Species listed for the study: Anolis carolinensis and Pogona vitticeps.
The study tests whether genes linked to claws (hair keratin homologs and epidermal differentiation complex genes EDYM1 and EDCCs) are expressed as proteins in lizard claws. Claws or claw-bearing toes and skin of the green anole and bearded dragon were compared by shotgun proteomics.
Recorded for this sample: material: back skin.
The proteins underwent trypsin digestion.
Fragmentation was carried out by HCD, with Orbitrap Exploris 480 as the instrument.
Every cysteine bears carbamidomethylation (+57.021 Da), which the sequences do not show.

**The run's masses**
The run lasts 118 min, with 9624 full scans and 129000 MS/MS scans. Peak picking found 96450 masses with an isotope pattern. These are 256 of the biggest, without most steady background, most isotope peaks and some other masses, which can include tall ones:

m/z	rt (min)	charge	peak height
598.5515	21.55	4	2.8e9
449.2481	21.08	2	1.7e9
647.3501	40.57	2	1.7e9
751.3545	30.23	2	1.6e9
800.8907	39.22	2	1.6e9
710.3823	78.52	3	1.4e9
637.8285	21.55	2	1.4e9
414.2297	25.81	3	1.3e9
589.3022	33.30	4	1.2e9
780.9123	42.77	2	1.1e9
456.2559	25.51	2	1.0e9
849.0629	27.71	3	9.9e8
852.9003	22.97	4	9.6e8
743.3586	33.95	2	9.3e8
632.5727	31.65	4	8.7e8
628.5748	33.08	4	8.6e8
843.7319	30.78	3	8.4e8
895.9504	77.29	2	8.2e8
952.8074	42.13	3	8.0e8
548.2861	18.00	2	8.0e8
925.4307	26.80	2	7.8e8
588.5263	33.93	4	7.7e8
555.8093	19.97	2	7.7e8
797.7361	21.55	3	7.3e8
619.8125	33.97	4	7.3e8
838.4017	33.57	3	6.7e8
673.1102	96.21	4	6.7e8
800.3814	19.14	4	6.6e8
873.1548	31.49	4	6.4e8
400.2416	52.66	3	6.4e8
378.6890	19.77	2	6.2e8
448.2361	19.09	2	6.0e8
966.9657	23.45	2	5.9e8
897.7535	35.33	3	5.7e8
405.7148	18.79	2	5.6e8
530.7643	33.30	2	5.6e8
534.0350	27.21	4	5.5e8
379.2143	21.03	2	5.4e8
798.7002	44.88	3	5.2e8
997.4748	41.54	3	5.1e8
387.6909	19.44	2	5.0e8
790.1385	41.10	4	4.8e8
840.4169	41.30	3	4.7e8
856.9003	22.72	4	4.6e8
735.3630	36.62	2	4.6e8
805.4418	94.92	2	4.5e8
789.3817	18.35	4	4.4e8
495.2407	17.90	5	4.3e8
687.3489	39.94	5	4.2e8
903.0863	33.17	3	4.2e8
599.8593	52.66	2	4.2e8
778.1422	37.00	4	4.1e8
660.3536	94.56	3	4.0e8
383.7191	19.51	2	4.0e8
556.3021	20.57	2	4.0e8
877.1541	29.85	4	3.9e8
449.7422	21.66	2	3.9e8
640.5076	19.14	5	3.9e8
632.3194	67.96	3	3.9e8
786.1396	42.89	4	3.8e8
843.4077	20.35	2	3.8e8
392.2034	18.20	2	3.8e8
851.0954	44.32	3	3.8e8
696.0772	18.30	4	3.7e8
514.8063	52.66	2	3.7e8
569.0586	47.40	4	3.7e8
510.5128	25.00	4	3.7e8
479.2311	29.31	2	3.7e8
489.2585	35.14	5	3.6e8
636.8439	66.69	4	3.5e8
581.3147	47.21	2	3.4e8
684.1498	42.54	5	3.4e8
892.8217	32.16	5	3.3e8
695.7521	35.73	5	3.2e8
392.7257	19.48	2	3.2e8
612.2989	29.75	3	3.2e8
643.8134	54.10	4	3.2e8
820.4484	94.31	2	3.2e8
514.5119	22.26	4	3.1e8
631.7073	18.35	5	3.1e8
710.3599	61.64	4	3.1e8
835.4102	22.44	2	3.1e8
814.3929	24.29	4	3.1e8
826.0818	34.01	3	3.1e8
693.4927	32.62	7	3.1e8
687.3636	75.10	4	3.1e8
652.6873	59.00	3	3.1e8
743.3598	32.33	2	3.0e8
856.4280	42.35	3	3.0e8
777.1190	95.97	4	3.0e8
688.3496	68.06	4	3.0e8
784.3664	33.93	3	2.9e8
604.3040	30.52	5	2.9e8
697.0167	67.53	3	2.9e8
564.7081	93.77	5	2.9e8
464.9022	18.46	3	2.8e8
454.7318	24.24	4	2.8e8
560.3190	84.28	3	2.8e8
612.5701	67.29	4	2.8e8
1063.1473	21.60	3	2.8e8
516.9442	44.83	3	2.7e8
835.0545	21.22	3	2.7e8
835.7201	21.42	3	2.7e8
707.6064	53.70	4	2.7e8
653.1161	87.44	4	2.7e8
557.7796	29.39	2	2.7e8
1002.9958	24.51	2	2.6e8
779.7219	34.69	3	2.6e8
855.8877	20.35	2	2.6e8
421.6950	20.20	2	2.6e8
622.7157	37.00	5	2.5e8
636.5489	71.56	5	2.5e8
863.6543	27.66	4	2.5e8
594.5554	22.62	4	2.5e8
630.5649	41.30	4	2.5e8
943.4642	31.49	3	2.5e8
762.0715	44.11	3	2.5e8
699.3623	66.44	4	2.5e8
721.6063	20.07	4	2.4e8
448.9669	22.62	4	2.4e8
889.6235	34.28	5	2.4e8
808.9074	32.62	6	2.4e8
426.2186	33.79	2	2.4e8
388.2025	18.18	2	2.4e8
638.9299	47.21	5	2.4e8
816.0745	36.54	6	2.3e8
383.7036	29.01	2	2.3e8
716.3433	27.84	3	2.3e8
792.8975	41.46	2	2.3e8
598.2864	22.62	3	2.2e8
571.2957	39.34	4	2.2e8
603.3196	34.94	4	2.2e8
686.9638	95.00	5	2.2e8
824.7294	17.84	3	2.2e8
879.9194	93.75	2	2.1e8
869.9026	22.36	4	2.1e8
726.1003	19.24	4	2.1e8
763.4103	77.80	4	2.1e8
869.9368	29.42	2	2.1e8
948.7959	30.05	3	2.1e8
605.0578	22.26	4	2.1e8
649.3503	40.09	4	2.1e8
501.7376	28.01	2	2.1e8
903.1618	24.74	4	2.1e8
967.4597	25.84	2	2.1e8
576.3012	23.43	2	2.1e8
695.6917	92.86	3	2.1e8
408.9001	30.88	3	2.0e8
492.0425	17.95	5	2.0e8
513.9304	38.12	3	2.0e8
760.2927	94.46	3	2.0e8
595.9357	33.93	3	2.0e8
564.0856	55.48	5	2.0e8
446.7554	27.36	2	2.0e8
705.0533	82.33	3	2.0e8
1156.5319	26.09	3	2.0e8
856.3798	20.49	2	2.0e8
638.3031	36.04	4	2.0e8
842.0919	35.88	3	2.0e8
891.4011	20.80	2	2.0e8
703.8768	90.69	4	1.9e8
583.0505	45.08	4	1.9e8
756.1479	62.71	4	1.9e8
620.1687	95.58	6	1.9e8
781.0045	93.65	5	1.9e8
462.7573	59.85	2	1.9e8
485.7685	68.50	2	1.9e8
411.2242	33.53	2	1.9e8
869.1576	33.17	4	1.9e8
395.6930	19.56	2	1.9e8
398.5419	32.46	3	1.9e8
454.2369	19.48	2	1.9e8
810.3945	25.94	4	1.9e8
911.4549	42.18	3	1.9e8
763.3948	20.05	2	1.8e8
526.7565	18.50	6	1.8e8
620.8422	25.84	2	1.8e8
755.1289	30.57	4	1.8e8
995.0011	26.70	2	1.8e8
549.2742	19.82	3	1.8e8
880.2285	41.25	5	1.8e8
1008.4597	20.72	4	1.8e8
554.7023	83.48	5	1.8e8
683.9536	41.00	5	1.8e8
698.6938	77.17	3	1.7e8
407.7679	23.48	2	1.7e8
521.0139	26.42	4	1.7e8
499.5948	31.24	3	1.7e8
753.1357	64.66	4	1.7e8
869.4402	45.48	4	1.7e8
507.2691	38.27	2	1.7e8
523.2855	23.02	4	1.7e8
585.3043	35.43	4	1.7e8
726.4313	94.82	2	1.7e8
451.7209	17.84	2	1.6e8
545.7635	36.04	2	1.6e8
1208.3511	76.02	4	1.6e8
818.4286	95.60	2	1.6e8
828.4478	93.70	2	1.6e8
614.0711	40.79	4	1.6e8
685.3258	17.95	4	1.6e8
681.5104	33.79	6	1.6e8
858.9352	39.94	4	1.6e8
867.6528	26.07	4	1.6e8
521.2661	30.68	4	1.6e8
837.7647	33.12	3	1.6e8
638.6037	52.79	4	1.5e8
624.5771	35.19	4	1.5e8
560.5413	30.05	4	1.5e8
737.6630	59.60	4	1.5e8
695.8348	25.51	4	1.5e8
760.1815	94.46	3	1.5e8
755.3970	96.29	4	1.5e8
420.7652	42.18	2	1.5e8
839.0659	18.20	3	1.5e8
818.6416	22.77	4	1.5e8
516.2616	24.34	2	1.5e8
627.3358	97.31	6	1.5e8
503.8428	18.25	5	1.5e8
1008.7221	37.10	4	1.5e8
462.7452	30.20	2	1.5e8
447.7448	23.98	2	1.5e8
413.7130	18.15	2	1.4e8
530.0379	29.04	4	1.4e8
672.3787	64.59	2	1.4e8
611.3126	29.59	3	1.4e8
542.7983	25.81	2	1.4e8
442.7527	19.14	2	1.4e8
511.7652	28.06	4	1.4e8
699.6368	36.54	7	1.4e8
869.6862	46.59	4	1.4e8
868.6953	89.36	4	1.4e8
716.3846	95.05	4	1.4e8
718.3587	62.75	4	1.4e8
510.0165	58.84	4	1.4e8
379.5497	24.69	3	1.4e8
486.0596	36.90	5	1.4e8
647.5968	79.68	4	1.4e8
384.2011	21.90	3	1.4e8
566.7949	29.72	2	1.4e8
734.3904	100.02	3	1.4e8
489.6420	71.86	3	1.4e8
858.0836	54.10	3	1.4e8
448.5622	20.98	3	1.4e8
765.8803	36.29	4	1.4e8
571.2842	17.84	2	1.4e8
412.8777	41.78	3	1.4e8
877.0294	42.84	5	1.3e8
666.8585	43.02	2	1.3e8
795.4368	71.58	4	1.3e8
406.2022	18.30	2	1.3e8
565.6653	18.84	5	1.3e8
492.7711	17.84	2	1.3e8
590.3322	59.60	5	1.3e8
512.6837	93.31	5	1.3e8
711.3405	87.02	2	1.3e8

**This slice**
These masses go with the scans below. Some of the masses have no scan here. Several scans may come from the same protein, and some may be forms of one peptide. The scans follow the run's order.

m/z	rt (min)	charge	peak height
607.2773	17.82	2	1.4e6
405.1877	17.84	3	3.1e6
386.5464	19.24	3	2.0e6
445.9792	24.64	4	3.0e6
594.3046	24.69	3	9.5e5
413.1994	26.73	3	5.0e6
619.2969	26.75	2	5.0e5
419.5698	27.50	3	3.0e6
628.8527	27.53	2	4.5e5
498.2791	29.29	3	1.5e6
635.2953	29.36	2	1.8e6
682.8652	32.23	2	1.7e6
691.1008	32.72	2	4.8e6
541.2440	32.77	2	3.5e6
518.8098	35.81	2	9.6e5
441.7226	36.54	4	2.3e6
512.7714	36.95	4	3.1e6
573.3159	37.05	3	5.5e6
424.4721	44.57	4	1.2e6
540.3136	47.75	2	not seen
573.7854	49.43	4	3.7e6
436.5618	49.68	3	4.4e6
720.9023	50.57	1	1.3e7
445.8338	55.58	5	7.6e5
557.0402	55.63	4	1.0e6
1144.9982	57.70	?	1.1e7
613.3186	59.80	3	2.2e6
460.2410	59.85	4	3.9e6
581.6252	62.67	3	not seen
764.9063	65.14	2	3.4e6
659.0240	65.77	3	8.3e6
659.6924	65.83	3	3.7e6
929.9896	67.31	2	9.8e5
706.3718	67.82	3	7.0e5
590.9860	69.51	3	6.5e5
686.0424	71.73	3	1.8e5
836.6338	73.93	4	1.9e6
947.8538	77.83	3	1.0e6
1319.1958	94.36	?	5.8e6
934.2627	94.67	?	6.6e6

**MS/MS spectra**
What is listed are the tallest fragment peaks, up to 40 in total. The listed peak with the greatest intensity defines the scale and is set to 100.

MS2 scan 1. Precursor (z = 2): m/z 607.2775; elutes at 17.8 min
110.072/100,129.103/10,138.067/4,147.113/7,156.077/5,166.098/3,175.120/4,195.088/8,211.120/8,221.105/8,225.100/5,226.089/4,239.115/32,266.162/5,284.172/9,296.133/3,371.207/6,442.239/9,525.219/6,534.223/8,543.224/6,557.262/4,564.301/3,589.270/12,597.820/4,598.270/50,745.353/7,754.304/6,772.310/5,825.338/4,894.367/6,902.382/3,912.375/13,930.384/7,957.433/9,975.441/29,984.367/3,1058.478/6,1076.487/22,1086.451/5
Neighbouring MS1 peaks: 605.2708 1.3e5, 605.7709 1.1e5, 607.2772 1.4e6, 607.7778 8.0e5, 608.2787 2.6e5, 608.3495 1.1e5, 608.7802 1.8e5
Top candidate: HTTESTDASHK - 99%
Source protein: Nebulin isoform X1 (NEB, A0ABM5F1Q5)
Fragment ions:
mz,ion
110.072,H immonium
129.103,y(1)-H2O
147.113,y(1)
211.120,a(2)
221.105,b(2)-H2O
225.100,internal SH
239.115,b(2)
266.162,y(2)-H2O
284.172,y(2)
371.207,y(3)
442.239,y(4)
525.219,b(10)-H2O^2+
534.223,b(10)^2+
557.262,y(5)
598.270,prec-H2O^2+
745.353,y(7)
754.304,b(7)-H2O
772.310,b(7)
825.338,b(8)-H2O
902.382,a(9)
912.375,b(9)-H2O
930.384,b(9)
957.433,y(9)-H2O
975.441,y(9)
1058.478,y(10)-H2O
1076.487,y(10)

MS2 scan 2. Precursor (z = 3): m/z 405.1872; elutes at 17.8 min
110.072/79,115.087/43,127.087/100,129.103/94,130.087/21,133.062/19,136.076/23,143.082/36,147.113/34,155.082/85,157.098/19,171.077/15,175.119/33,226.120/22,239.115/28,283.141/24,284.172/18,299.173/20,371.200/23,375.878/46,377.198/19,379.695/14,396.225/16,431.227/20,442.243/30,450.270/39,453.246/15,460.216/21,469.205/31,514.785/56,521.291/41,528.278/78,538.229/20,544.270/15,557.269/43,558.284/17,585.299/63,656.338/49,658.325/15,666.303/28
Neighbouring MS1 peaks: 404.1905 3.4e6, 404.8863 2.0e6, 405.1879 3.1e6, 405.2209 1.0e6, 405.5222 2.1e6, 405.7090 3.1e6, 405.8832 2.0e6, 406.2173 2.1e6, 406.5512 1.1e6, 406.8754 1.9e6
The same neutral mass as scan 1, in a different charge state and at about the same time. Recurring here: scan 1's b(2), y(1), y(2), y(4) and y(5).
Top candidate: HTTESTDASHK - 99%
Source protein: Nebulin isoform X1 (NEB, A0ABM5F1Q5)
Fragment ions:
mz,ion
110.072,H immonium
129.103,y(1)-H2O
130.087,y(1)-NH3
147.113,y(1)
239.115,b(2)
284.172,y(2)
442.243,y(4)
469.205,b(4)
538.229,b(5)-H2O
557.269,y(5)
658.325,y(6)

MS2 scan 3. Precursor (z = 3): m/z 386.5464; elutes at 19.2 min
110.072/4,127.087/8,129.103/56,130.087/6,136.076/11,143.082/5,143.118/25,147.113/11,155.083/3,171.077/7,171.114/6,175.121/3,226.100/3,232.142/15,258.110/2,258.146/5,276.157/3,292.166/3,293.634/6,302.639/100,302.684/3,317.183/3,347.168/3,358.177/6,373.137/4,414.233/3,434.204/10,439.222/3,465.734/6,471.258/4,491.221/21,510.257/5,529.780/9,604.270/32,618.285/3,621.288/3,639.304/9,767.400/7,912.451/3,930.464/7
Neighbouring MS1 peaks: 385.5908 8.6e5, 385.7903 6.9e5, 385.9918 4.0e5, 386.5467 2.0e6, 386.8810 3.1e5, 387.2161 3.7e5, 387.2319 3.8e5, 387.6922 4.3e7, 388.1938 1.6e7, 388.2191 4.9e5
Top candidate: VKYKEAYEK - 99%
Source protein: Nebulin isoform X1 (NEB, A0ABM5F1Q5)
Fragment ions:
mz,ion
129.103,y(1)-H2O
130.087,y(1)-NH3
136.076,Y immonium
147.113,y(1)
258.146,y(2)-H2O
276.157,y(2)
439.222,y(3)
465.734,y(7)^2+
510.257,y(4)
529.780,y(8)^2+
621.288,y(5)-H2O
639.304,y(5)
767.400,y(6)
912.451,y(7)-H2O
930.464,y(7)

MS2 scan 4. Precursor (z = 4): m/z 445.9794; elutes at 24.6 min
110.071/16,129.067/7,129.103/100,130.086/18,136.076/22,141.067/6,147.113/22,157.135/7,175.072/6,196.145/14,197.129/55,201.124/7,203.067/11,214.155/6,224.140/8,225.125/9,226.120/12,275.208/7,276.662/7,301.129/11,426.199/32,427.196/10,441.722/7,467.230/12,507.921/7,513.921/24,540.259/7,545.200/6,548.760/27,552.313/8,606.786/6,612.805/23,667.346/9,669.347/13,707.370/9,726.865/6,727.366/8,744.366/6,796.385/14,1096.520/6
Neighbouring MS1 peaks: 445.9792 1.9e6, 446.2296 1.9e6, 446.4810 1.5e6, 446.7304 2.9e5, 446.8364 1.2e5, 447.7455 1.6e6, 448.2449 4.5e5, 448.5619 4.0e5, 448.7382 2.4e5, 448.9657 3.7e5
Top candidate: QLSDLKYHEDYNKK - 99%
Source protein: Nebulin isoform X1 (NEB, A0ABM5F1Q5)
Fragment ions:
mz,ion
110.071,H immonium
129.103,y(1)-H2O
130.086,y(1)-NH3
136.076,Y immonium
147.113,y(1)
175.072,internal SD-CO
201.124,internal LS
203.067,internal SD
214.155,a(2)
224.140,b(2)-H2O
225.125,b(2)-NH3
275.208,y(2)
276.662,y(4)^2+
301.129,internal YH
426.199,b(4)-H2O
441.722,prec-NH3^4+
467.230,y(7)^2+
513.921,y(12)^3+
545.200,internal YHED
548.760,y(8)^2+
552.313,y(4)
606.786,b(10)-NH3^2+
612.805,y(9)^2+
667.346,y(5)
669.347,y(10)^2+
726.865,y(11)^2+
727.366,y(11)^2+ 13C
796.385,y(6)
1096.520,y(8)

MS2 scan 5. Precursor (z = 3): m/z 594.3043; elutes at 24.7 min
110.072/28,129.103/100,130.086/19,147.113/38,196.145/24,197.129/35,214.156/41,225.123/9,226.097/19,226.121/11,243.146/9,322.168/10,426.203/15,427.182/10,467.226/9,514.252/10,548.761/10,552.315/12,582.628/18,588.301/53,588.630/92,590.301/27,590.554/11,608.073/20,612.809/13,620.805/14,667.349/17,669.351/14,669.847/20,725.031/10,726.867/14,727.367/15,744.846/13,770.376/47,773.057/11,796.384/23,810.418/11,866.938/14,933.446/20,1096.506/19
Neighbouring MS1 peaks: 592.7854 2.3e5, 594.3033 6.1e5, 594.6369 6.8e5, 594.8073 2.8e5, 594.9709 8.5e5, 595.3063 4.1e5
Same neutral mass as scan 4, at another charge and at about the same time. Recurring here: that scan's y(5), y(6), y(7)^2+, y(8), y(8)^2+, y(9)^2+, y(10)^2+ and y(11)^2+.
Top candidate: QLSDLKYHEDYNKK - 99%
Source protein: Nebulin isoform X1 (NEB, A0ABM5F1Q5)
Fragment ions:
mz,ion
110.072,H immonium
129.103,y(1)-H2O
130.086,y(1)-NH3
147.113,y(1)
214.156,a(2)
225.123,b(2)-NH3
243.146,internal NK
426.203,b(4)-H2O
427.182,b(4)-NH3
467.226,y(7)^2+
548.761,y(8)^2+
552.315,y(4)
588.301,prec-H2O^3+
588.630,prec-NH3^3+
612.809,y(9)^2+
667.349,y(5)
669.351,y(10)^2+
669.847,y(10)^2+ 13C
726.867,y(11)^2+
727.367,y(11)^2+ 13C
744.846,b(12)-H2O^2+
770.376,y(12)^2+
796.384,y(6)
933.446,y(7)
1096.506,y(8)

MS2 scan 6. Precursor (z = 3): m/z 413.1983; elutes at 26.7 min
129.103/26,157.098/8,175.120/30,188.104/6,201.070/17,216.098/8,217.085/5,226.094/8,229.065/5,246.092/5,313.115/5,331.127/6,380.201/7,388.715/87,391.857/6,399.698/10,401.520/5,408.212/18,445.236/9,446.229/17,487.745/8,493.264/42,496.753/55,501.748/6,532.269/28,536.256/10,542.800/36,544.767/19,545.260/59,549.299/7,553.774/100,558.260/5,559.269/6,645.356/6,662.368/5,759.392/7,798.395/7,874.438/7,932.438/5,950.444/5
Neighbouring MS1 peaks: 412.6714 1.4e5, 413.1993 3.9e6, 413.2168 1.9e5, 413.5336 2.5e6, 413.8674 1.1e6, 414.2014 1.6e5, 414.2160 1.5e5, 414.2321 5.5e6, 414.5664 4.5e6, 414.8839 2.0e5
Top candidate: MNTDNLSMRR - 99%
Source protein: Nebulin isoform X1 (NEB, A0ABM5F1Q5)
Fragment ions:
mz,ion
175.120,y(1)
188.104,internal NT-CO
216.098,internal NT
229.065,b(2)-NH3
246.092,b(2)
313.115,internal NTD-H2O
331.127,internal NTD
380.201,y(6)-NH3^2+
388.715,y(6)^2+
445.236,y(3)-NH3
446.229,y(7)^2+
487.745,y(8)-H2O^2+
496.753,y(8)^2+
532.269,y(4)-NH3
544.767,y(9)-H2O^2+
545.260,y(9)-NH3^2+
549.299,y(4)
553.774,y(9)^2+
645.356,y(5)-NH3
759.392,y(6)-NH3

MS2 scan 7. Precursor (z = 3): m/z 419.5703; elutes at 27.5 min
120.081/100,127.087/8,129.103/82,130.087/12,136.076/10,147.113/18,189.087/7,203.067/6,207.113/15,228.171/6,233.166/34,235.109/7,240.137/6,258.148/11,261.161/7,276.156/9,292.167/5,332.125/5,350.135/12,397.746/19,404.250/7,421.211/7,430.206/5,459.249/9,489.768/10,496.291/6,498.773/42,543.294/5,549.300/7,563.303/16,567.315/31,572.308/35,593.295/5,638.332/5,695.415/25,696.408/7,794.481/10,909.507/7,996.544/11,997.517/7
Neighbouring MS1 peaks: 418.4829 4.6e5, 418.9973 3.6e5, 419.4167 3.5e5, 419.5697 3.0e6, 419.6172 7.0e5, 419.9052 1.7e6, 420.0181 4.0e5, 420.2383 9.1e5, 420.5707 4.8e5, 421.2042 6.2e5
Top candidate: LFSDVKYKEK - 99%
Source protein: Nebulin isoform X1 (NEB, A0ABM5F1Q5)
Fragment ions:
mz,ion
120.081,F immonium
129.103,y(1)-H2O
130.087,y(1)-NH3
136.076,Y immonium
147.113,y(1)
203.067,internal SD
207.113,internal FS-CO
228.171,internal VK
233.166,a(2)
235.109,internal FS
258.148,y(2)-H2O
261.161,b(2)
276.156,y(2)
292.167,internal KY
332.125,internal FSD-H2O
350.135,internal FSD
397.746,y(6)^2+
404.250,y(3)
421.211,internal YKE
489.768,y(8)-H2O^2+
498.773,y(8)^2+
549.300,y(4)-H2O
563.303,y(9)-H2O^2+
567.315,y(4)
572.308,y(9)^2+
695.415,y(5)
794.481,y(6)
909.507,y(7)
996.544,y(8)

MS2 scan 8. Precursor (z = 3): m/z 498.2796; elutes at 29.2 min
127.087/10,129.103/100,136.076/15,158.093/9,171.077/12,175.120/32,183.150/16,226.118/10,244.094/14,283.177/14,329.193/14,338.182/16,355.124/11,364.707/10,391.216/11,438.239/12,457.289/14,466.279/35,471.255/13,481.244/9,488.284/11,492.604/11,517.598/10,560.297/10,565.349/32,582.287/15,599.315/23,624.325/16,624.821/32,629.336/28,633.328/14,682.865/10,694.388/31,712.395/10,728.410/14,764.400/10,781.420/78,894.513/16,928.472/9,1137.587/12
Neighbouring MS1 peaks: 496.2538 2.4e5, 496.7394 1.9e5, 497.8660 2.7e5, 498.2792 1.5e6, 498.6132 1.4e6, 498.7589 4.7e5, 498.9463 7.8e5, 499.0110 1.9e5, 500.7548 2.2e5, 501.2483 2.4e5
Top candidate: KVQDQLSEVKYR - 99%
Source protein: Nebulin isoform X1 (NEB, A0ABM5F1Q5)
Fragment ions:
mz,ion
136.076,Y immonium
158.093,y(1)-NH3
175.120,y(1)
244.094,internal QD
283.177,y(4)^2+
338.182,y(2)
391.216,y(6)^2+
466.279,y(3)
471.255,b(4)
492.604,prec-NH3^3+
560.297,y(9)-H2O^2+
565.349,y(4)
582.287,b(5)-NH3
599.315,b(5)
624.325,y(10)-H2O^2+
624.821,y(10)-NH3^2+
633.328,y(10)^2+
682.865,y(11)^2+
694.388,y(5)
712.395,b(6)
764.400,y(6)-NH3
781.420,y(6)
894.513,y(7)
928.472,b(8)
1137.587,y(9)

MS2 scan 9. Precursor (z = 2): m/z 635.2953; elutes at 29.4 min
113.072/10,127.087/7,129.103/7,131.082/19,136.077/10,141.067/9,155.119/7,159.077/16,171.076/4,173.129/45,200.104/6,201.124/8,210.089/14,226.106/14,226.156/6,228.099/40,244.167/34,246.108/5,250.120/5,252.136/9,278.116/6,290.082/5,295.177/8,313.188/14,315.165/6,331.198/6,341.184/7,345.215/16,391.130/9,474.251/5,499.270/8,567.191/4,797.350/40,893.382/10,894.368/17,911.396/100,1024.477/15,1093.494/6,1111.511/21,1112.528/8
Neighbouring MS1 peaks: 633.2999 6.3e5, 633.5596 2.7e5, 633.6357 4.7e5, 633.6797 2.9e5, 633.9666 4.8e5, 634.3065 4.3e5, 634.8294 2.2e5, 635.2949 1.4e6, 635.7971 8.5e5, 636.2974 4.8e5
Top candidate: GTSINYCETPK - 99%
Source protein: Nebulin isoform X1 (NEB, A0ABM5F1Q5)
Fragment ions:
mz,ion
129.103,y(1)-H2O
131.082,a(2)
136.077,Y immonium
141.067,b(2)-H2O
159.077,b(2)
173.129,internal SI-CO
201.124,internal SI
226.156,y(2)-H2O
228.099,b(3)-H2O
244.167,y(2)
246.108,b(3)
250.120,internal NY-CO
278.116,internal NY
290.082,internal CE
315.165,internal SIN
341.184,b(4)-H2O
345.215,y(3)
391.130,internal CET
474.251,y(4)
567.191,internal NYCE
797.350,y(6)
893.382,y(7)-H2O
894.368,y(7)-NH3
911.396,y(7)
1024.477,y(8)
1093.494,y(9)-H2O
1111.511,y(9)

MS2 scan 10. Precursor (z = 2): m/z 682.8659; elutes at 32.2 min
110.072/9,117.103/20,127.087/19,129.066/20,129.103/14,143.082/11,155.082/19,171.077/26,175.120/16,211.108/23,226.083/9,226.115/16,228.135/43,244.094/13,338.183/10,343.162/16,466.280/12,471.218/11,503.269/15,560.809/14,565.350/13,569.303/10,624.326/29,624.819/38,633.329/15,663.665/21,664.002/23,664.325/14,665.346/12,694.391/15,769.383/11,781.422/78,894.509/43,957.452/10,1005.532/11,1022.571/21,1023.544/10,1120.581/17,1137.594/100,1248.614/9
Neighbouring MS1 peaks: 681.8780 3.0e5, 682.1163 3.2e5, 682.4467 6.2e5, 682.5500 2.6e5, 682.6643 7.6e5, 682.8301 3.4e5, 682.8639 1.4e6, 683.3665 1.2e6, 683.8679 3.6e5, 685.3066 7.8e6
Relative to scan 8, this peptide measures about 128.10 Da lighter. The peaks in common include scan 8's y(2), y(3), y(4), y(5), y(6), y(7), y(9) and y(10)^2+. Moved by the same mass: that scan's b(4) to 343.162 (b(3) here), b(5) to 471.218 (b(4) here).
Top candidate: VQDQLSEVKYR - 99%
Source protein: Nebulin isoform X1 (NEB, A0ABM5F1Q5)
Fragment ions:
mz,ion
175.120,y(1)
211.108,b(2)-NH3
228.135,b(2)
244.094,internal QD
338.183,y(2)
343.162,b(3)
466.280,y(3)
471.218,b(4)
503.269,y(8)-NH3^2+
565.350,y(4)
569.303,y(9)^2+
624.326,y(10)-H2O^2+
624.819,y(10)-NH3^2+
633.329,y(10)^2+
694.391,y(5)
781.422,y(6)
894.509,y(7)
1005.532,y(8)-NH3
1022.571,y(8)
1120.581,y(9)-NH3
1137.594,y(9)
1248.614,y(10)-NH3

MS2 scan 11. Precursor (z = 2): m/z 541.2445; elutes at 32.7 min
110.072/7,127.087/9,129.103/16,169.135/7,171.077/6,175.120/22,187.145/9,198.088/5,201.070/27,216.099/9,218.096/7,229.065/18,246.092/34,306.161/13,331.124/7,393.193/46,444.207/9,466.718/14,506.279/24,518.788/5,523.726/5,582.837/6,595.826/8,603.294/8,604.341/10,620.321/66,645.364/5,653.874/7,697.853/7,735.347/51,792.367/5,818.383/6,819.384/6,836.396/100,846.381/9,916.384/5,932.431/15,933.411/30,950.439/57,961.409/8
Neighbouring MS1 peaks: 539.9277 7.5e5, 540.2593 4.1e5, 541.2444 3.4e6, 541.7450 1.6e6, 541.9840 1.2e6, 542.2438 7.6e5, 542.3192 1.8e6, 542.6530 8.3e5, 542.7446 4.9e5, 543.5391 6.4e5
Compared with scan 6, this peptide measures about 156.10 Da lighter. Shared peaks include scan 6's b(2) and y(1). Shifted by that mass: that scan's y(4) to 393.193 (y(3) here).
Top candidate: MNTDNLSMR - 99%
Source protein: Nebulin isoform X1 (NEB, A0ABM5F1Q5)
Fragment ions:
mz,ion
175.120,y(1)
198.088,internal NT-H2O
216.099,internal NT
218.096,a(2)
229.065,b(2)-NH3
246.092,b(2)
306.161,y(2)
331.124,internal NTD
393.193,y(3)
444.207,internal TDNL
466.718,y(8)-H2O^2+
506.279,y(4)
603.294,y(5)-NH3
620.321,y(5)
735.347,y(6)
818.383,y(7)-H2O
819.384,y(7)-H2O 13C
836.396,y(7)
932.431,y(8)-H2O
933.411,y(8)-NH3
950.439,y(8)

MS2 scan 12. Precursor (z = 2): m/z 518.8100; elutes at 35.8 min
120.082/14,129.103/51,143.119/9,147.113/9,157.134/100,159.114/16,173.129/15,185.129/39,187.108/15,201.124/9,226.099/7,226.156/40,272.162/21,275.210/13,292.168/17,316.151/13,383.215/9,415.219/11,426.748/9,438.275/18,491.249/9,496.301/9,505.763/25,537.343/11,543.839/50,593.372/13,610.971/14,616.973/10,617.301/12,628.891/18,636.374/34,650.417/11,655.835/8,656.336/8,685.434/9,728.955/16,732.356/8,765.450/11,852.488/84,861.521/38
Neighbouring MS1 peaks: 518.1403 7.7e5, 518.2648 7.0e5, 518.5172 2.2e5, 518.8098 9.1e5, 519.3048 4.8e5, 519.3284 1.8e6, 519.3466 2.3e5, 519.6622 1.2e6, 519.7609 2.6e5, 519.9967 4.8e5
Top candidate: ALSDIVYKK - 99%
Source protein: Nebulin isoform X1 (NEB, A0ABM5F1Q5)
Fragment ions:
mz,ion
129.103,y(1)-H2O
147.113,y(1)
157.134,a(2)
185.129,b(2)
272.162,b(3)
275.210,y(2)
316.151,internal LSD
415.219,internal SDIV
426.748,y(7)^2+
438.275,y(3)
537.343,y(4)
765.450,y(6)
852.488,y(7)

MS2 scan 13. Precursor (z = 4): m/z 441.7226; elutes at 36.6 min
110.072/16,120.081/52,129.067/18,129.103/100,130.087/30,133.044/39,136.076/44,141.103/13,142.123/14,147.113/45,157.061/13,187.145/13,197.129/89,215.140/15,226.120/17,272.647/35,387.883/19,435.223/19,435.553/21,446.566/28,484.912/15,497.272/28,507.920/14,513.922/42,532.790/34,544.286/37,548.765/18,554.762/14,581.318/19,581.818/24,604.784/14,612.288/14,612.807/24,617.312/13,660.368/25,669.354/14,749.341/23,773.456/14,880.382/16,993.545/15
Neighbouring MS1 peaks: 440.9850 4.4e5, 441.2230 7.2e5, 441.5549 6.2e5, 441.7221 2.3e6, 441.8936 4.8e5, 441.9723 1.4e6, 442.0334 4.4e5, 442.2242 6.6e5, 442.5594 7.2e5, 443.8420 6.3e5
Relative to scan 4, this peptide measures about 17.03 Da lighter. The peaks in common include scan 4's y(1), y(8)^2+, y(9)^2+, y(10)^2+ and y(12)^3+.
Top candidate: (-17.03)-QLSDLKYHEDYNKK - 90%
Source protein: Nebulin isoform X1 (NEB, A0ABM5F1Q5)
Fragment ions:
mz,ion
110.072,H immonium
129.103,y(1)-H2O
130.087,y(1)-NH3
136.076,Y immonium
147.113,y(1)
197.129,a(2)
446.566,y(10)^3+
484.912,y(11)^3+
513.922,y(12)^3+
548.765,y(8)^2+
612.807,y(9)^2+
669.354,y(10)^2+

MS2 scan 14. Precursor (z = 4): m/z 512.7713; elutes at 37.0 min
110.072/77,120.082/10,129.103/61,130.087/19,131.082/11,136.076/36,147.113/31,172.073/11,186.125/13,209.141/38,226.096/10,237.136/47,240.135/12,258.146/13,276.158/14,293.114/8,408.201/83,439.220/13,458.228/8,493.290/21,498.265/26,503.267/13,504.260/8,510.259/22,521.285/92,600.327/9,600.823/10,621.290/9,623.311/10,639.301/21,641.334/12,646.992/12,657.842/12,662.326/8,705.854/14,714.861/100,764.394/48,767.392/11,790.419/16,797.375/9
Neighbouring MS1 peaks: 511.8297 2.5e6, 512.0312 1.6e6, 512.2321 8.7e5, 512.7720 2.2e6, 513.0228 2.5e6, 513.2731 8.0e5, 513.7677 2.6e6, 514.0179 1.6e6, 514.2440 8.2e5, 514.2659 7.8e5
Top candidate: HVGNIVNDRLYKEAYEK - 99%
Source protein: Nebulin isoform X1 (NEB, A0ABM5F1Q5)
Fragment ions:
mz,ion
110.072,H immonium
129.103,y(1)-H2O
130.087,y(1)-NH3
136.076,Y immonium
147.113,y(1)
172.073,internal GN
209.141,a(2)
237.136,b(2)
258.146,y(2)-H2O
276.158,y(2)
293.114,internal YE
408.201,b(4)
439.220,y(3)
493.290,a(5)
503.267,b(9)^2+
504.260,b(5)-NH3
510.259,y(4)
521.285,b(5)
600.327,y(9)^2+
621.290,y(5)-H2O
639.301,y(5)
657.842,y(10)^2+
705.854,y(11)-H2O^2+
714.861,y(11)^2+
764.394,y(12)^2+
767.392,y(6)

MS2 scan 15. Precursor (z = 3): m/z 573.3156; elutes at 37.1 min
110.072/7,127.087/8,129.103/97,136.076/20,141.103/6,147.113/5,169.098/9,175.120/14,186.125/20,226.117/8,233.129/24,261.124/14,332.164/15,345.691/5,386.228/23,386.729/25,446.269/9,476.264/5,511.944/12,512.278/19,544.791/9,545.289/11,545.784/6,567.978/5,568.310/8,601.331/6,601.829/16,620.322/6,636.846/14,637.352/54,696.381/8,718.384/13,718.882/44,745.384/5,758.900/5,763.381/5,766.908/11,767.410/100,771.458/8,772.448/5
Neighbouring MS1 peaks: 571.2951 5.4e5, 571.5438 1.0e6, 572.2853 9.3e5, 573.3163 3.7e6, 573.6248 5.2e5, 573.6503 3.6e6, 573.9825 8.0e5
Top candidate: GKPYAITTDTPELRR - 99%
Source protein: Nebulin isoform X1 (NEB, A0ABM5F1Q5)
Fragment ions:
mz,ion
136.076,Y immonium
169.098,b(2)-NH3
175.120,y(1)
186.125,b(2)
332.164,internal PYA
386.228,y(6)^2+
544.791,y(9)^2+
545.289,y(9)^2+ 13C
601.331,y(10)^2+
636.846,y(11)^2+
718.384,y(12)^2+
766.908,y(13)^2+
771.458,y(6)

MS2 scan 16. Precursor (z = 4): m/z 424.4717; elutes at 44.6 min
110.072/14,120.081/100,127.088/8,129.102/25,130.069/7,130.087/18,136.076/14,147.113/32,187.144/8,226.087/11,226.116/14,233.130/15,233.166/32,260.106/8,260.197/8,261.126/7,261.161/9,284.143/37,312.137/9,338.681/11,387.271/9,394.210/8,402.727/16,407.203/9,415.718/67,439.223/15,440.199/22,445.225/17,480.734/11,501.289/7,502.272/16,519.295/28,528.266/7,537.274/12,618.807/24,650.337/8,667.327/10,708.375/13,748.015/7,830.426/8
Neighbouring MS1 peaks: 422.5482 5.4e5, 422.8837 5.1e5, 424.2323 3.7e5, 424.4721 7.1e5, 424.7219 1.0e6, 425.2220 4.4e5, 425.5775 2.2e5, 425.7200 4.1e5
Top candidate: FLTPYLDHSSKMQK - 95%
Source protein: Nebulin isoform X1 (NEB, A0ABM5F1Q5)
Fragment ions:
mz,ion
110.072,H immonium
120.081,F immonium
129.102,y(1)-H2O
130.087,y(1)-NH3
136.076,Y immonium
147.113,y(1)
233.130,internal PY-CO
233.166,a(2)
260.106,internal MQ
261.126,internal PY
261.161,b(2)
445.225,y(11)^3+
480.734,y(8)^2+
528.266,y(9)-H2O^2+
537.274,y(9)^2+
618.807,y(10)^2+
667.327,y(11)^2+
708.375,y(6)

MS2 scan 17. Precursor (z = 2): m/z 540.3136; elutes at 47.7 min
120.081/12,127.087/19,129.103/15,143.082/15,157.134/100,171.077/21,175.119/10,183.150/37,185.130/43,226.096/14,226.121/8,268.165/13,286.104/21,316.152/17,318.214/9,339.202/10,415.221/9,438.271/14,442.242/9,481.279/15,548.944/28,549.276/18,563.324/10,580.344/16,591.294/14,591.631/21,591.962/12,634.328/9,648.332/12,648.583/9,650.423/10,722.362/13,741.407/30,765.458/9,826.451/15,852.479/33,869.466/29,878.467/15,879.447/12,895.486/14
Against scan 12, the neutral mass is about 43.01 Da heavier. Shared peaks include scan 12's b(2). Shifted by that mass: that scan's y(2) to 318.214, y(3) to 481.279, y(4) to 580.344, y(7) to 895.486.
Top candidate: ALSDIVYK(+43.01)K - 85%
Source protein: Nebulin isoform X1 (NEB, A0ABM5F1Q5)
Fragment ions:
mz,ion
129.103,y(1)-H2O
157.134,a(2)
185.130,b(2)
316.152,internal LSD
318.214,y(2)
415.221,internal SDIV
481.279,y(3)
563.324,y(4)-NH3
580.344,y(4)
878.467,y(7)-NH3
895.486,y(7)

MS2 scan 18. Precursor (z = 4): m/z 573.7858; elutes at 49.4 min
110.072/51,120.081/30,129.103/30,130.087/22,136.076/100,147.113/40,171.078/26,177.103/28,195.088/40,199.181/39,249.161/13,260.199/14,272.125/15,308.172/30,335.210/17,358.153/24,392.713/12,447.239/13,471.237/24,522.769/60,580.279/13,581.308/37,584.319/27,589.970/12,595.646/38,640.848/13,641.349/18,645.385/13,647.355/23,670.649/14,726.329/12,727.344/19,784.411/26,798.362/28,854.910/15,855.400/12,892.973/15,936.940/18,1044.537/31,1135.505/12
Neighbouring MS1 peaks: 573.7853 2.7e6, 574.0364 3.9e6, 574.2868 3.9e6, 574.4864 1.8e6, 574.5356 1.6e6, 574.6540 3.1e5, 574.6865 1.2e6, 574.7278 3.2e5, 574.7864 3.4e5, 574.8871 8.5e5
Top candidate: ILGHYIGSYEDPYHSHYIK - 99%
Source protein: Nebulin isoform X1 (NEB, A0ABM5F1Q5)
Fragment ions:
mz,ion
110.072,H immonium
129.103,y(1)-H2O
130.087,y(1)-NH3
136.076,Y immonium
147.113,y(1)
195.088,internal GH
199.181,a(2)
260.199,y(2)
308.172,internal LGH
358.153,internal GHY
392.713,y(6)^2+
471.237,internal LGHY
522.769,y(8)^2+
580.279,y(9)^2+
584.319,b(5)
647.355,y(5)
726.329,y(11)^2+
784.411,y(6)
798.362,y(13)^2+
854.910,y(14)^2+
1044.537,y(8)

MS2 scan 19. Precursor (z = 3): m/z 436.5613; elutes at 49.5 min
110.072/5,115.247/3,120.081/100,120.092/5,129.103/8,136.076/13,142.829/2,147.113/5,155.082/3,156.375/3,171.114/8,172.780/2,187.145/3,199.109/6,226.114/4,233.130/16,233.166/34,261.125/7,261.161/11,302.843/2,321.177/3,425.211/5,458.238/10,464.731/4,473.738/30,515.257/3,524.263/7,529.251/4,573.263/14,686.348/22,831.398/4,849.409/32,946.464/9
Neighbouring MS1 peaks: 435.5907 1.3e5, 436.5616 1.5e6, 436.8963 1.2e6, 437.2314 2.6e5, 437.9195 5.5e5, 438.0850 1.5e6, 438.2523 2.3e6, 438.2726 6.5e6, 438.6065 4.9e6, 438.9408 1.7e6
Against scan 16, this peptide measures about 387.20 Da lighter. Recurring here: scan 16's b(2) and y(1). Moved by the same mass, divided by the ion's charge: that scan's y(6) to 321.177 (y(3) here), y(10)^2+ to 425.211 (y(7)^2+ here), y(11)^2+ to 473.738 (y(8)^2+ here).
Top candidate: FLTPYLDHSSK - 99%
Source protein: Nebulin isoform X1 (NEB, A0ABM5F1Q5)
Fragment ions:
mz,ion
110.072,H immonium
120.081,F immonium
129.103,y(1)-H2O
136.076,Y immonium
147.113,y(1)
171.114,internal TP-CO
199.109,internal TP
233.130,internal PY-CO
233.166,a(2)
261.125,internal PY
261.161,b(2)
321.177,y(3)
425.211,y(7)^2+
458.238,y(4)
464.731,y(8)-H2O^2+
473.738,y(8)^2+
515.257,y(9)-H2O^2+
524.263,y(9)^2+
573.263,y(5)
686.348,y(6)
831.398,y(7)-H2O
849.409,y(7)
946.464,y(8)

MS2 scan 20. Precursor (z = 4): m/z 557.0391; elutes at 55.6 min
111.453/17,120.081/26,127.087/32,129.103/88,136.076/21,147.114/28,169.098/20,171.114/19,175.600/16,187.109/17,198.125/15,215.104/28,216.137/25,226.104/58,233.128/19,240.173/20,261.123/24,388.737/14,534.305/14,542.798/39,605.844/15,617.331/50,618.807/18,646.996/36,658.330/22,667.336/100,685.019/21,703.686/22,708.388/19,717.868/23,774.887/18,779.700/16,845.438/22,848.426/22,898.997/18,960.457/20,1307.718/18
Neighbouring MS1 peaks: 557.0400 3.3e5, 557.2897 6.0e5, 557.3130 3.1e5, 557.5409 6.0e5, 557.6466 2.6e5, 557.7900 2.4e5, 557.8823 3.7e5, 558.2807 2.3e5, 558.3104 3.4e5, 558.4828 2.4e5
Against scan 16, the neutral mass is about 530.27 Da heavier. Shared peaks include scan 16's y(1), y(6), y(10)^2+ and y(11)^2+.
Top candidate: VDTSKFLTPYLDHSSKMQK - 90%
Source protein: Nebulin isoform X1 (NEB, A0ABM5F1Q5)
Fragment ions:
mz,ion
120.081,F immonium
129.103,y(1)-H2O
136.076,Y immonium
147.114,y(1)
187.109,a(2)
215.104,b(2)
534.305,y(4)
618.807,y(10)^2+
658.330,y(11)-H2O^2+
667.336,y(11)^2+
708.388,y(6)
717.868,y(12)^2+
845.438,y(7)
960.457,y(8)

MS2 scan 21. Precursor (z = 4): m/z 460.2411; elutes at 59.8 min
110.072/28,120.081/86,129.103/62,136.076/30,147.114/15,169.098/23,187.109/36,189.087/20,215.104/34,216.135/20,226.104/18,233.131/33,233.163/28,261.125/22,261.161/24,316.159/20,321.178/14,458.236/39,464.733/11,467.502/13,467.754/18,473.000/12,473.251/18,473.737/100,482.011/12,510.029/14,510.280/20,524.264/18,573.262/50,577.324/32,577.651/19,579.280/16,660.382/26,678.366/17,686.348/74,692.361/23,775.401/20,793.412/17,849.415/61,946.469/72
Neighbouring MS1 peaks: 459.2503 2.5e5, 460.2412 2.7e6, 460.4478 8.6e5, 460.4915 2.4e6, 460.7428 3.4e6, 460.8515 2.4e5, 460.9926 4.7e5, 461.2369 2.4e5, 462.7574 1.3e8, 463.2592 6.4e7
Relative to scan 20, the neutral mass is about 387.19 Da lighter. Recurring here: scan 20's b(2) and y(1). Moved by the same mass, divided by the ion's charge: that scan's y(7) to 458.236 (y(4) here), y(8) to 573.262 (y(5) here), y(11)^2+ to 473.737 (y(8)^2+ here), y(12)^2+ to 524.264 (y(9)^2+ here).
Top candidate: VDTSKFLTPYLDHSSK - 99%
Source protein: Nebulin isoform X1 (NEB, A0ABM5F1Q5)
Fragment ions:
mz,ion
110.072,H immonium
120.081,F immonium
129.103,y(1)-H2O
136.076,Y immonium
147.114,y(1)
187.109,a(2)
189.087,internal TS
215.104,b(2)
216.135,y(2)-H2O
233.131,internal PY-CO
261.125,internal PY
261.161,internal FL
316.159,y(8)^3+
321.178,y(3)
458.236,y(4)
464.733,y(8)-H2O^2+
473.737,y(8)^2+
524.264,y(9)^2+
573.262,y(5)
686.348,y(6)
849.415,y(7)
946.469,y(8)

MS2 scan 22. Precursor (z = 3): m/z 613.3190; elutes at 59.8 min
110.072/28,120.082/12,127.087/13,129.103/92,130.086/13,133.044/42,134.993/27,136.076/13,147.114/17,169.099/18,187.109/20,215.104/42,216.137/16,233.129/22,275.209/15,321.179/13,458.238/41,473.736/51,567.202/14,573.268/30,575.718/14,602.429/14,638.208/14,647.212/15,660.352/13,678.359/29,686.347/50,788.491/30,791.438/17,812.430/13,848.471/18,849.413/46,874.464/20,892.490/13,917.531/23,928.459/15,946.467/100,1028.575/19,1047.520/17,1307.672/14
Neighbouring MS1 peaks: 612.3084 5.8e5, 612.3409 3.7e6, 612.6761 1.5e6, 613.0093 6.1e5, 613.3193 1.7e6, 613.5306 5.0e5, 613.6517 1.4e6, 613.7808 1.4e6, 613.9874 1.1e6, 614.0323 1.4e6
The same neutral mass as scan 21, at another charge and at about the same time. Recurring here: scan 21's y(1), y(3), y(4), y(5), y(6), y(7), y(8) and y(8)^2+.
Top candidate: VDTSKFLTPYLDHSSK - 99%
Source protein: Nebulin isoform X1 (NEB, A0ABM5F1Q5)
Fragment ions:
mz,ion
110.072,H immonium
120.082,F immonium
129.103,y(1)-H2O
130.086,y(1)-NH3
136.076,Y immonium
147.114,y(1)
187.109,a(2)
215.104,b(2)
216.137,y(2)-H2O
321.179,y(3)
458.238,y(4)
473.736,y(8)^2+
573.268,y(5)
678.359,b(6)
686.347,y(6)
791.438,b(7)
812.430,y(14)^2+
849.413,y(7)
874.464,b(8)-H2O
892.490,b(8)
928.459,y(8)-H2O
946.467,y(8)
1047.520,y(9)
1307.672,y(11)

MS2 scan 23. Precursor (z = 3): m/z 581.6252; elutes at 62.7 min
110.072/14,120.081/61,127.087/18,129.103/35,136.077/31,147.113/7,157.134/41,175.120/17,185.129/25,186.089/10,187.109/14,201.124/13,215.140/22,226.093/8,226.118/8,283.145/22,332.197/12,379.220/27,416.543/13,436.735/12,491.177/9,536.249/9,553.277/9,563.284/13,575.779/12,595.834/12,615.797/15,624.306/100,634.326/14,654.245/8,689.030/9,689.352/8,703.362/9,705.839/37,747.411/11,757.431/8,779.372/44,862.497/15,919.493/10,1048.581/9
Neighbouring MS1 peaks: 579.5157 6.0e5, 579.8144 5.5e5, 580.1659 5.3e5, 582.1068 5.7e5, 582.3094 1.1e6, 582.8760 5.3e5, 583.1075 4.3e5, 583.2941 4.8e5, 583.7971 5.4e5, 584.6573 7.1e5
Top candidate: ALFYPYDDSPELRR with an M+1 precursor - 99%
Source protein: Nebulin isoform X1 (NEB, A0ABM5F1Q5)
Fragment ions:
mz,ion
120.081,F immonium
136.077,Y immonium
157.134,a(2)
175.120,y(1)
185.129,b(2)
332.197,b(3)
379.220,y(6)^2+
436.735,y(7)^2+
491.177,internal PYDD
575.779,y(9)^2+
615.797,y(10)-NH3^2+
624.306,y(10)^2+
705.839,y(11)^2+
757.431,y(6)
779.372,y(12)^2+

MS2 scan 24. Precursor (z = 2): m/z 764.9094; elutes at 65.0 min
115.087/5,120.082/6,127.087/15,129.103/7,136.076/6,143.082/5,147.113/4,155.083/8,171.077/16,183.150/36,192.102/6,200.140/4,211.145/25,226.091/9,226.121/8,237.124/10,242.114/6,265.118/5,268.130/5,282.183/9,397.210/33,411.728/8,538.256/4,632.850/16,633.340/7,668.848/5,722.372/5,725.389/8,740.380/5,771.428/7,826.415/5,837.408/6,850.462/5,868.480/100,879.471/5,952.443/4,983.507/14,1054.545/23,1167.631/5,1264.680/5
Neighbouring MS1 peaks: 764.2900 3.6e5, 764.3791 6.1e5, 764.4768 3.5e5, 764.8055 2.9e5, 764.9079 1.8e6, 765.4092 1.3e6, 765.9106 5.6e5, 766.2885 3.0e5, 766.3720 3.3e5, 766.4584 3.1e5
Top candidate: YTPLADPPDVELAK - 90%
Source protein: Nebulin isoform X1 (NEB, A0ABM5F1Q5)
Fragment ions:
mz,ion
129.103,y(1)-H2O
136.076,Y immonium
147.113,y(1)
183.150,internal PL-CO
200.140,y(2)-H2O
211.145,internal PL
237.124,a(2)
265.118,b(2)
282.183,internal PLA
397.210,internal PLAD
538.256,internal PPDVE
632.850,y(12)^2+
771.428,y(7)
850.462,y(8)-H2O
868.480,y(8)
952.443,b(9)-H2O
983.507,y(9)
1054.545,y(10)
1167.631,y(11)
1264.680,y(12)

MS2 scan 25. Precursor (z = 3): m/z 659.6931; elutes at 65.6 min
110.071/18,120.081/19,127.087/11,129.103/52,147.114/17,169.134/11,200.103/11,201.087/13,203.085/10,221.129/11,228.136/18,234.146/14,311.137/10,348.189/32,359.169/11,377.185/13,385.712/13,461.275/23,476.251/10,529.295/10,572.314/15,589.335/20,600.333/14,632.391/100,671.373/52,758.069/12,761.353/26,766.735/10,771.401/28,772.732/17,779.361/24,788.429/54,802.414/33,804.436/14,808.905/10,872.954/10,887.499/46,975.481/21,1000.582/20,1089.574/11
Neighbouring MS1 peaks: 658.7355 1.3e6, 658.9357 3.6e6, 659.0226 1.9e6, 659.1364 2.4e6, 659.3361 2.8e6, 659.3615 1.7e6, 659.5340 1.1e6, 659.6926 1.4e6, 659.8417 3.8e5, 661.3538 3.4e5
Top candidate: FTQVTDSPVLVQAQINSK with an M+2 precursor - 99%
Source protein: Nebulin isoform X1 (NEB, A0ABM5F1Q5)
Fragment ions:
mz,ion
120.081,F immonium
129.103,y(1)-H2O
147.114,y(1)
200.103,internal QA
221.129,a(2)
228.136,internal QV
234.146,y(2)
348.189,y(3)
359.169,b(3)-H2O
377.185,b(3)
385.712,y(7)-H2O^2+
461.275,y(4)
476.251,b(4)
589.335,y(5)
761.353,b(7)-H2O
771.401,y(7)-NH3
779.361,b(7)
788.429,y(7)
887.499,y(8)
975.481,b(9)
1000.582,y(9)

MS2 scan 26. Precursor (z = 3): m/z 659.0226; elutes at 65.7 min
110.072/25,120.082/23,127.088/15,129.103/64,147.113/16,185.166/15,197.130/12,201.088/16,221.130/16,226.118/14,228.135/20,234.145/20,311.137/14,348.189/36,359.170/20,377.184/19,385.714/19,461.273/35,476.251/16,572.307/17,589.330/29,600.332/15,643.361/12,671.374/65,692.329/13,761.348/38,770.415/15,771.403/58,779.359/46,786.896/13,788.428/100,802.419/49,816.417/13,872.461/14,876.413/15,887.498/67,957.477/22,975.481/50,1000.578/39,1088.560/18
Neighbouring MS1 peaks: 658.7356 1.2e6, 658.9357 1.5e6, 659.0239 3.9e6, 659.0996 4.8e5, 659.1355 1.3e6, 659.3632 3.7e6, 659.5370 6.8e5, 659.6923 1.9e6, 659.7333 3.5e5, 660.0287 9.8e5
Top candidate: FTQVTDSPVLVQAQINSK - 99%
Source protein: Nebulin isoform X1 (NEB, A0ABM5F1Q5)
Fragment ions:
mz,ion
120.082,F immonium
129.103,y(1)-H2O
147.113,y(1)
197.130,internal PV
221.130,a(2)
228.135,internal QV
234.145,y(2)
348.189,y(3)
359.170,b(3)-H2O
377.184,b(3)
385.714,y(7)-H2O^2+
461.273,y(4)
476.251,b(4)
572.307,y(5)-NH3
589.330,y(5)
692.329,b(6)
761.348,b(7)-H2O
770.415,y(7)-H2O
771.403,y(7)-NH3
779.359,b(7)
788.428,y(7)
876.413,b(8)
887.498,y(8)
957.477,b(9)-H2O
975.481,b(9)
1000.578,y(9)
1088.560,b(10)

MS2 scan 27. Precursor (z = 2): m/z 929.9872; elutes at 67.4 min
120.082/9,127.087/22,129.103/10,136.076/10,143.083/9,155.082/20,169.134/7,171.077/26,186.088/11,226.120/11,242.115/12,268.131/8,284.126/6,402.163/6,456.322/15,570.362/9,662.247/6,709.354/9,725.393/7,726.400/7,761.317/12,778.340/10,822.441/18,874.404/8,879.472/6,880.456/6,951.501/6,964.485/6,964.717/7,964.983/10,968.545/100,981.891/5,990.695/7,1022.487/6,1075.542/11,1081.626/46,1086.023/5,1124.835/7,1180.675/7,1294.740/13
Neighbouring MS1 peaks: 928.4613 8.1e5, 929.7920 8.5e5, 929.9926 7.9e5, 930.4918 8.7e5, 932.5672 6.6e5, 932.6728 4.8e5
Top candidate: ANTDYNVLPATENPVLK - 99%
Source protein: Nebulin isoform X1 (NEB, A0ABM5F1Q5)
Fragment ions:
mz,ion
129.103,y(1)-H2O
136.076,Y immonium
186.088,b(2)
402.163,b(4)
456.322,y(4)
570.362,y(5)
662.247,b(6)-NH3
761.317,b(7)-NH3
778.340,b(7)
874.404,b(8)-NH3
968.545,y(9)
1081.626,y(10)
1294.740,y(12)

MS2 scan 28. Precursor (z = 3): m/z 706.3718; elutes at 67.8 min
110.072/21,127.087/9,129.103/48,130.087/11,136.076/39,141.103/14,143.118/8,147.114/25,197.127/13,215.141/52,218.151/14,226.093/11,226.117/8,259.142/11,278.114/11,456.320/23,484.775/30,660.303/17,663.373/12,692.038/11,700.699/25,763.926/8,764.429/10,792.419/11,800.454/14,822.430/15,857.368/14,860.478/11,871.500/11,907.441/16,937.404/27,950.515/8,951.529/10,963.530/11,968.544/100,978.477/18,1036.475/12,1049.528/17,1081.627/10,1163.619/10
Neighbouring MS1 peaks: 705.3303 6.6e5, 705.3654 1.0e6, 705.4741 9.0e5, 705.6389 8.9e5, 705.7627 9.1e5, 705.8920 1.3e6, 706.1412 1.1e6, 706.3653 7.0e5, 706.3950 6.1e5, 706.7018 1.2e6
Relative to scan 27, this peptide measures about 258.13 Da heavier. Shared peaks include that scan's y(4), y(9) and y(10). Shifted by that mass: scan 27's b(4) to 660.303 (b(6) here), b(7) to 1036.475 (b(9) here).
Top candidate: SK(+43.01)ANTDYNVLPATENPVLK - 50%; (+43.01)-SKANTDYNVLPATENPVLK - 35%
Source protein: Nebulin isoform X1 (NEB, A0ABM5F1Q5)
Fragment ions for the first candidate:
mz,ion
129.103,y(1)-H2O
130.087,y(1)-NH3
136.076,Y immonium
147.114,y(1)
197.127,internal PV
259.142,b(2)
278.114,internal YN
456.320,y(4)
484.775,y(9)^2+
660.303,b(6)
700.699,prec-NH3^3+
800.454,y(7)
871.500,y(8)
937.404,b(8)
968.544,y(9)
1036.475,b(9)
1081.627,y(10)

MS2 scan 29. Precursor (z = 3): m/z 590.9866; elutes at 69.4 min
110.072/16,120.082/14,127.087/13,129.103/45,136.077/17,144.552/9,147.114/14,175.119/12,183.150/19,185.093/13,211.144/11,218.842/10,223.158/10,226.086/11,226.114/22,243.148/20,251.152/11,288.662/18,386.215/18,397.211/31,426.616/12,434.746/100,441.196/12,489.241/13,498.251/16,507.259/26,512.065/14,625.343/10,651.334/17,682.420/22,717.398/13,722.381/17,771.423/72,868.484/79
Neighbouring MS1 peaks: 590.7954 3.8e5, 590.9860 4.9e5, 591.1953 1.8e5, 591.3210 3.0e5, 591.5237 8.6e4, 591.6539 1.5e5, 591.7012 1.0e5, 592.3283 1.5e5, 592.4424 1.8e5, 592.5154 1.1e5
Top candidate: (+43.01)-AKYTPLADPPDVELAK - 25%; AK(+43.01)YTPLADPPDVELAK - 15%
Source protein: Nebulin isoform X1 (NEB, A0ABM5F1Q5), if the peptide is right
Fragment ions for the first candidate:
mz,ion
129.103,y(1)-H2O
136.077,Y immonium
147.114,y(1)
183.150,internal PL-CO
211.144,internal PL
243.148,b(2)
386.215,y(7)^2+
397.211,internal PLAD
434.746,y(8)^2+
507.259,b(4)
717.398,b(6)
771.423,y(7)
868.484,y(8)

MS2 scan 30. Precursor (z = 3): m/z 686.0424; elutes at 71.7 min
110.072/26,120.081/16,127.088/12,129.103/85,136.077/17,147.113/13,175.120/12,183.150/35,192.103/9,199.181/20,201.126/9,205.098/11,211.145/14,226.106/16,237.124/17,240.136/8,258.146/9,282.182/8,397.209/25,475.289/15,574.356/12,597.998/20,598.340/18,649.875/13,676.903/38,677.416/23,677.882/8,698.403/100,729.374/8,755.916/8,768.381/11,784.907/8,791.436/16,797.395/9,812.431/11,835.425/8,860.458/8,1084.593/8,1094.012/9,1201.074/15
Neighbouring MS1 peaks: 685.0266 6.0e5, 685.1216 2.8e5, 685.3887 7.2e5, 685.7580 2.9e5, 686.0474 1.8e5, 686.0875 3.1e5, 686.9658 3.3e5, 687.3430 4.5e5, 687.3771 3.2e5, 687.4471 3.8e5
Top candidate: YTPLADPPDVELAK(+43.01)KVTR - 20%; YTPLADPPDVELAKK(+43.01)VTR - 15%
Source protein: Nebulin isoform X1 (NEB, A0ABM5F1Q5), if the peptide is right
Fragment ions for the first candidate:
mz,ion
136.077,Y immonium
175.120,y(1)
237.124,a(2)
282.182,internal PLA
397.209,internal PLAD
649.875,y(11)^2+
698.403,y(12)^2+
755.916,y(13)^2+
791.436,y(14)^2+

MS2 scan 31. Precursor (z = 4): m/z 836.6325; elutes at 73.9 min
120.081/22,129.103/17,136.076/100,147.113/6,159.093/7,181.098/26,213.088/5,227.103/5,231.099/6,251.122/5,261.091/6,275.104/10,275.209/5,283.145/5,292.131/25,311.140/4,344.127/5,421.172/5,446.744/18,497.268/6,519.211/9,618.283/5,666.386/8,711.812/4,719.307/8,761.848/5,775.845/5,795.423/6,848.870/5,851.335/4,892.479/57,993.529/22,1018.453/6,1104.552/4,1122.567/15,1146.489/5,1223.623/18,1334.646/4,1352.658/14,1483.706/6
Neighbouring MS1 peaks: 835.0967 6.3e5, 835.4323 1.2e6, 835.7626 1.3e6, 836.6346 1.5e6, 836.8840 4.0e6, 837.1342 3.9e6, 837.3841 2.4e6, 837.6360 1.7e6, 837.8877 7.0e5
Top candidate: YQEDWENTKDQIYFMETETPEYEVKK - 99%
Source protein: Nebulin isoform X1 (NEB, A0ABM5F1Q5)
Fragment ions:
mz,ion
120.081,F immonium
129.103,y(1)-H2O
136.076,Y immonium
147.113,y(1)
159.093,W immonium
213.088,internal ET-H2O
227.103,internal PE
231.099,internal ET
261.091,internal ME
275.104,b(2)-NH3
275.209,y(2)
283.145,internal YF-CO
292.131,b(2)
311.140,internal YF
421.172,b(3)
446.744,y(7)^2+
497.268,y(8)^2+
519.211,internal PEYE
618.283,internal PEYEV
666.386,y(5)
719.307,b(11)^2+
775.845,b(12)^2+
795.423,y(6)
848.870,b(13)-NH3^2+
892.479,y(7)
993.529,y(8)
1104.552,y(9)-H2O
1122.567,y(9)
1223.623,y(10)
1334.646,y(11)-H2O
1352.658,y(11)
1483.706,y(12)

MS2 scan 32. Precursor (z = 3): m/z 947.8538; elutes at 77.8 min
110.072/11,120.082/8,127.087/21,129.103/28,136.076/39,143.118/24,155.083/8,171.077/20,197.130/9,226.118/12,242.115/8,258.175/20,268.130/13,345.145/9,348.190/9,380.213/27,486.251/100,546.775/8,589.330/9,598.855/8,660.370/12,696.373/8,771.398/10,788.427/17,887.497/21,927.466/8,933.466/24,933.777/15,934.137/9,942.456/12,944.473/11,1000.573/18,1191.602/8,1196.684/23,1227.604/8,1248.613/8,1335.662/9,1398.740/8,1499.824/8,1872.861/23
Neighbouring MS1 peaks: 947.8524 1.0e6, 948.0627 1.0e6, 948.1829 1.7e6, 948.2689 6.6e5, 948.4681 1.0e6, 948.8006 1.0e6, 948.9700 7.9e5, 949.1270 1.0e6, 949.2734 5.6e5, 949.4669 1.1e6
Top candidate: KNPDQIK(+43.01)FTQVTDSPVLVQAQINSK - 35%
Source protein: Nebulin isoform X1 (NEB, A0ABM5F1Q5), if the peptide is right
Fragment ions:
mz,ion
120.082,F immonium
129.103,y(1)-H2O
226.118,b(2)-NH3
348.190,y(3)
589.330,y(5)
598.855,y(11)^2+
660.370,y(6)
696.373,b(6)
771.398,y(7)-NH3
788.427,y(7)
887.497,y(8)
1000.573,y(9)
1196.684,y(11)
1398.740,y(13)
1499.824,y(14)

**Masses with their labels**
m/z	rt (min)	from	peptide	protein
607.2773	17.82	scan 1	HTTESTDASHK	NEB
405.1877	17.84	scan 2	HTTESTDASHK	NEB
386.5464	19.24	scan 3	VKYKEAYEK	NEB
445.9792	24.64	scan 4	QLSDLKYHEDYNKK	NEB
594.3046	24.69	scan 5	QLSDLKYHEDYNKK	NEB
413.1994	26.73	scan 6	MNTDNLSMRR	NEB
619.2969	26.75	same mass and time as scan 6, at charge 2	MNTDNLSMRR	NEB
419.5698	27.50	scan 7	LFSDVKYKEK	NEB
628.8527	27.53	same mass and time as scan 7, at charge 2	LFSDVKYKEK	NEB
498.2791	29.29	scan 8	KVQDQLSEVKYR	NEB
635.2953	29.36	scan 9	GTSINYCETPK	NEB
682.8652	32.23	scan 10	VQDQLSEVKYR	NEB
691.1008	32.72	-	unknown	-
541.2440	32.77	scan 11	MNTDNLSMR	NEB
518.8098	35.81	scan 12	ALSDIVYKK	NEB
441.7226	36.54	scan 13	(-17.03)-QLSDLKYHEDYNKK	NEB
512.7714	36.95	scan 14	HVGNIVNDRLYKEAYEK	NEB
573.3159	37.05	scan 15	GKPYAITTDTPELRR	NEB
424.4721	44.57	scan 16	FLTPYLDHSSKMQK	NEB
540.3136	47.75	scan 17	ALSDIVYK(+43.01)K	NEB
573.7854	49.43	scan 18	ILGHYIGSYEDPYHSHYIK	NEB
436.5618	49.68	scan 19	FLTPYLDHSSK	NEB
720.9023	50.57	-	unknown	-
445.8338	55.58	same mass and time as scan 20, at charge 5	VDTSKFLTPYLDHSSKMQK	NEB
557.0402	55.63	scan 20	VDTSKFLTPYLDHSSKMQK	NEB
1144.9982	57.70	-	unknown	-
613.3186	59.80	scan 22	VDTSKFLTPYLDHSSK	NEB
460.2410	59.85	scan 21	VDTSKFLTPYLDHSSK	NEB
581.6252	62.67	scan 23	ALFYPYDDSPELRR with an M+1 precursor	NEB
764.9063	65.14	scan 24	YTPLADPPDVELAK	NEB
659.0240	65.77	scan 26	FTQVTDSPVLVQAQINSK	NEB
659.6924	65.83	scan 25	FTQVTDSPVLVQAQINSK with an M+2 precursor	NEB
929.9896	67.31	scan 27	ANTDYNVLPATENPVLK	NEB
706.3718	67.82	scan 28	SK(+43.01)ANTDYNVLPATENPVLK (site uncertain)	NEB
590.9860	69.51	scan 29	(+43.01)-AKYTPLADPPDVELAK (only a guess)	NEB, if the peptide is right
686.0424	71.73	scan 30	YTPLADPPDVELAK(+43.01)KVTR (only a guess)	NEB, if the peptide is right
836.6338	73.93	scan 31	YQEDWENTKDQIYFMETETPEYEVKK	NEB
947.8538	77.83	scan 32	KNPDQIK(+43.01)FTQVTDSPVLVQAQINSK (only a guess)	NEB, if the peptide is right
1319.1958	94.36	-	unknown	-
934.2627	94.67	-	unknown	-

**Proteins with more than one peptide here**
- Scans 1, 2, 3, 4, 5, 6, 7, 8, 9, 10, 11, 12, 13, 14, 15, 16, 17, 18, 19, 20, 21, 22, 23, 24, 25, 26, 27, 28 and 31: 23 peptides of Nebulin isoform X1 (NEB, A0ABM5F1Q5). These scans cover residues 50-60, 74-102, 108-122, 125-136, 214-227, 234-242, 251-264, 269-282, 299-334, 343-370, 374-390, 393-403, 426-444 and 498-515 of its 7282 residues. Scans 29, 30 and 32 may belong here too.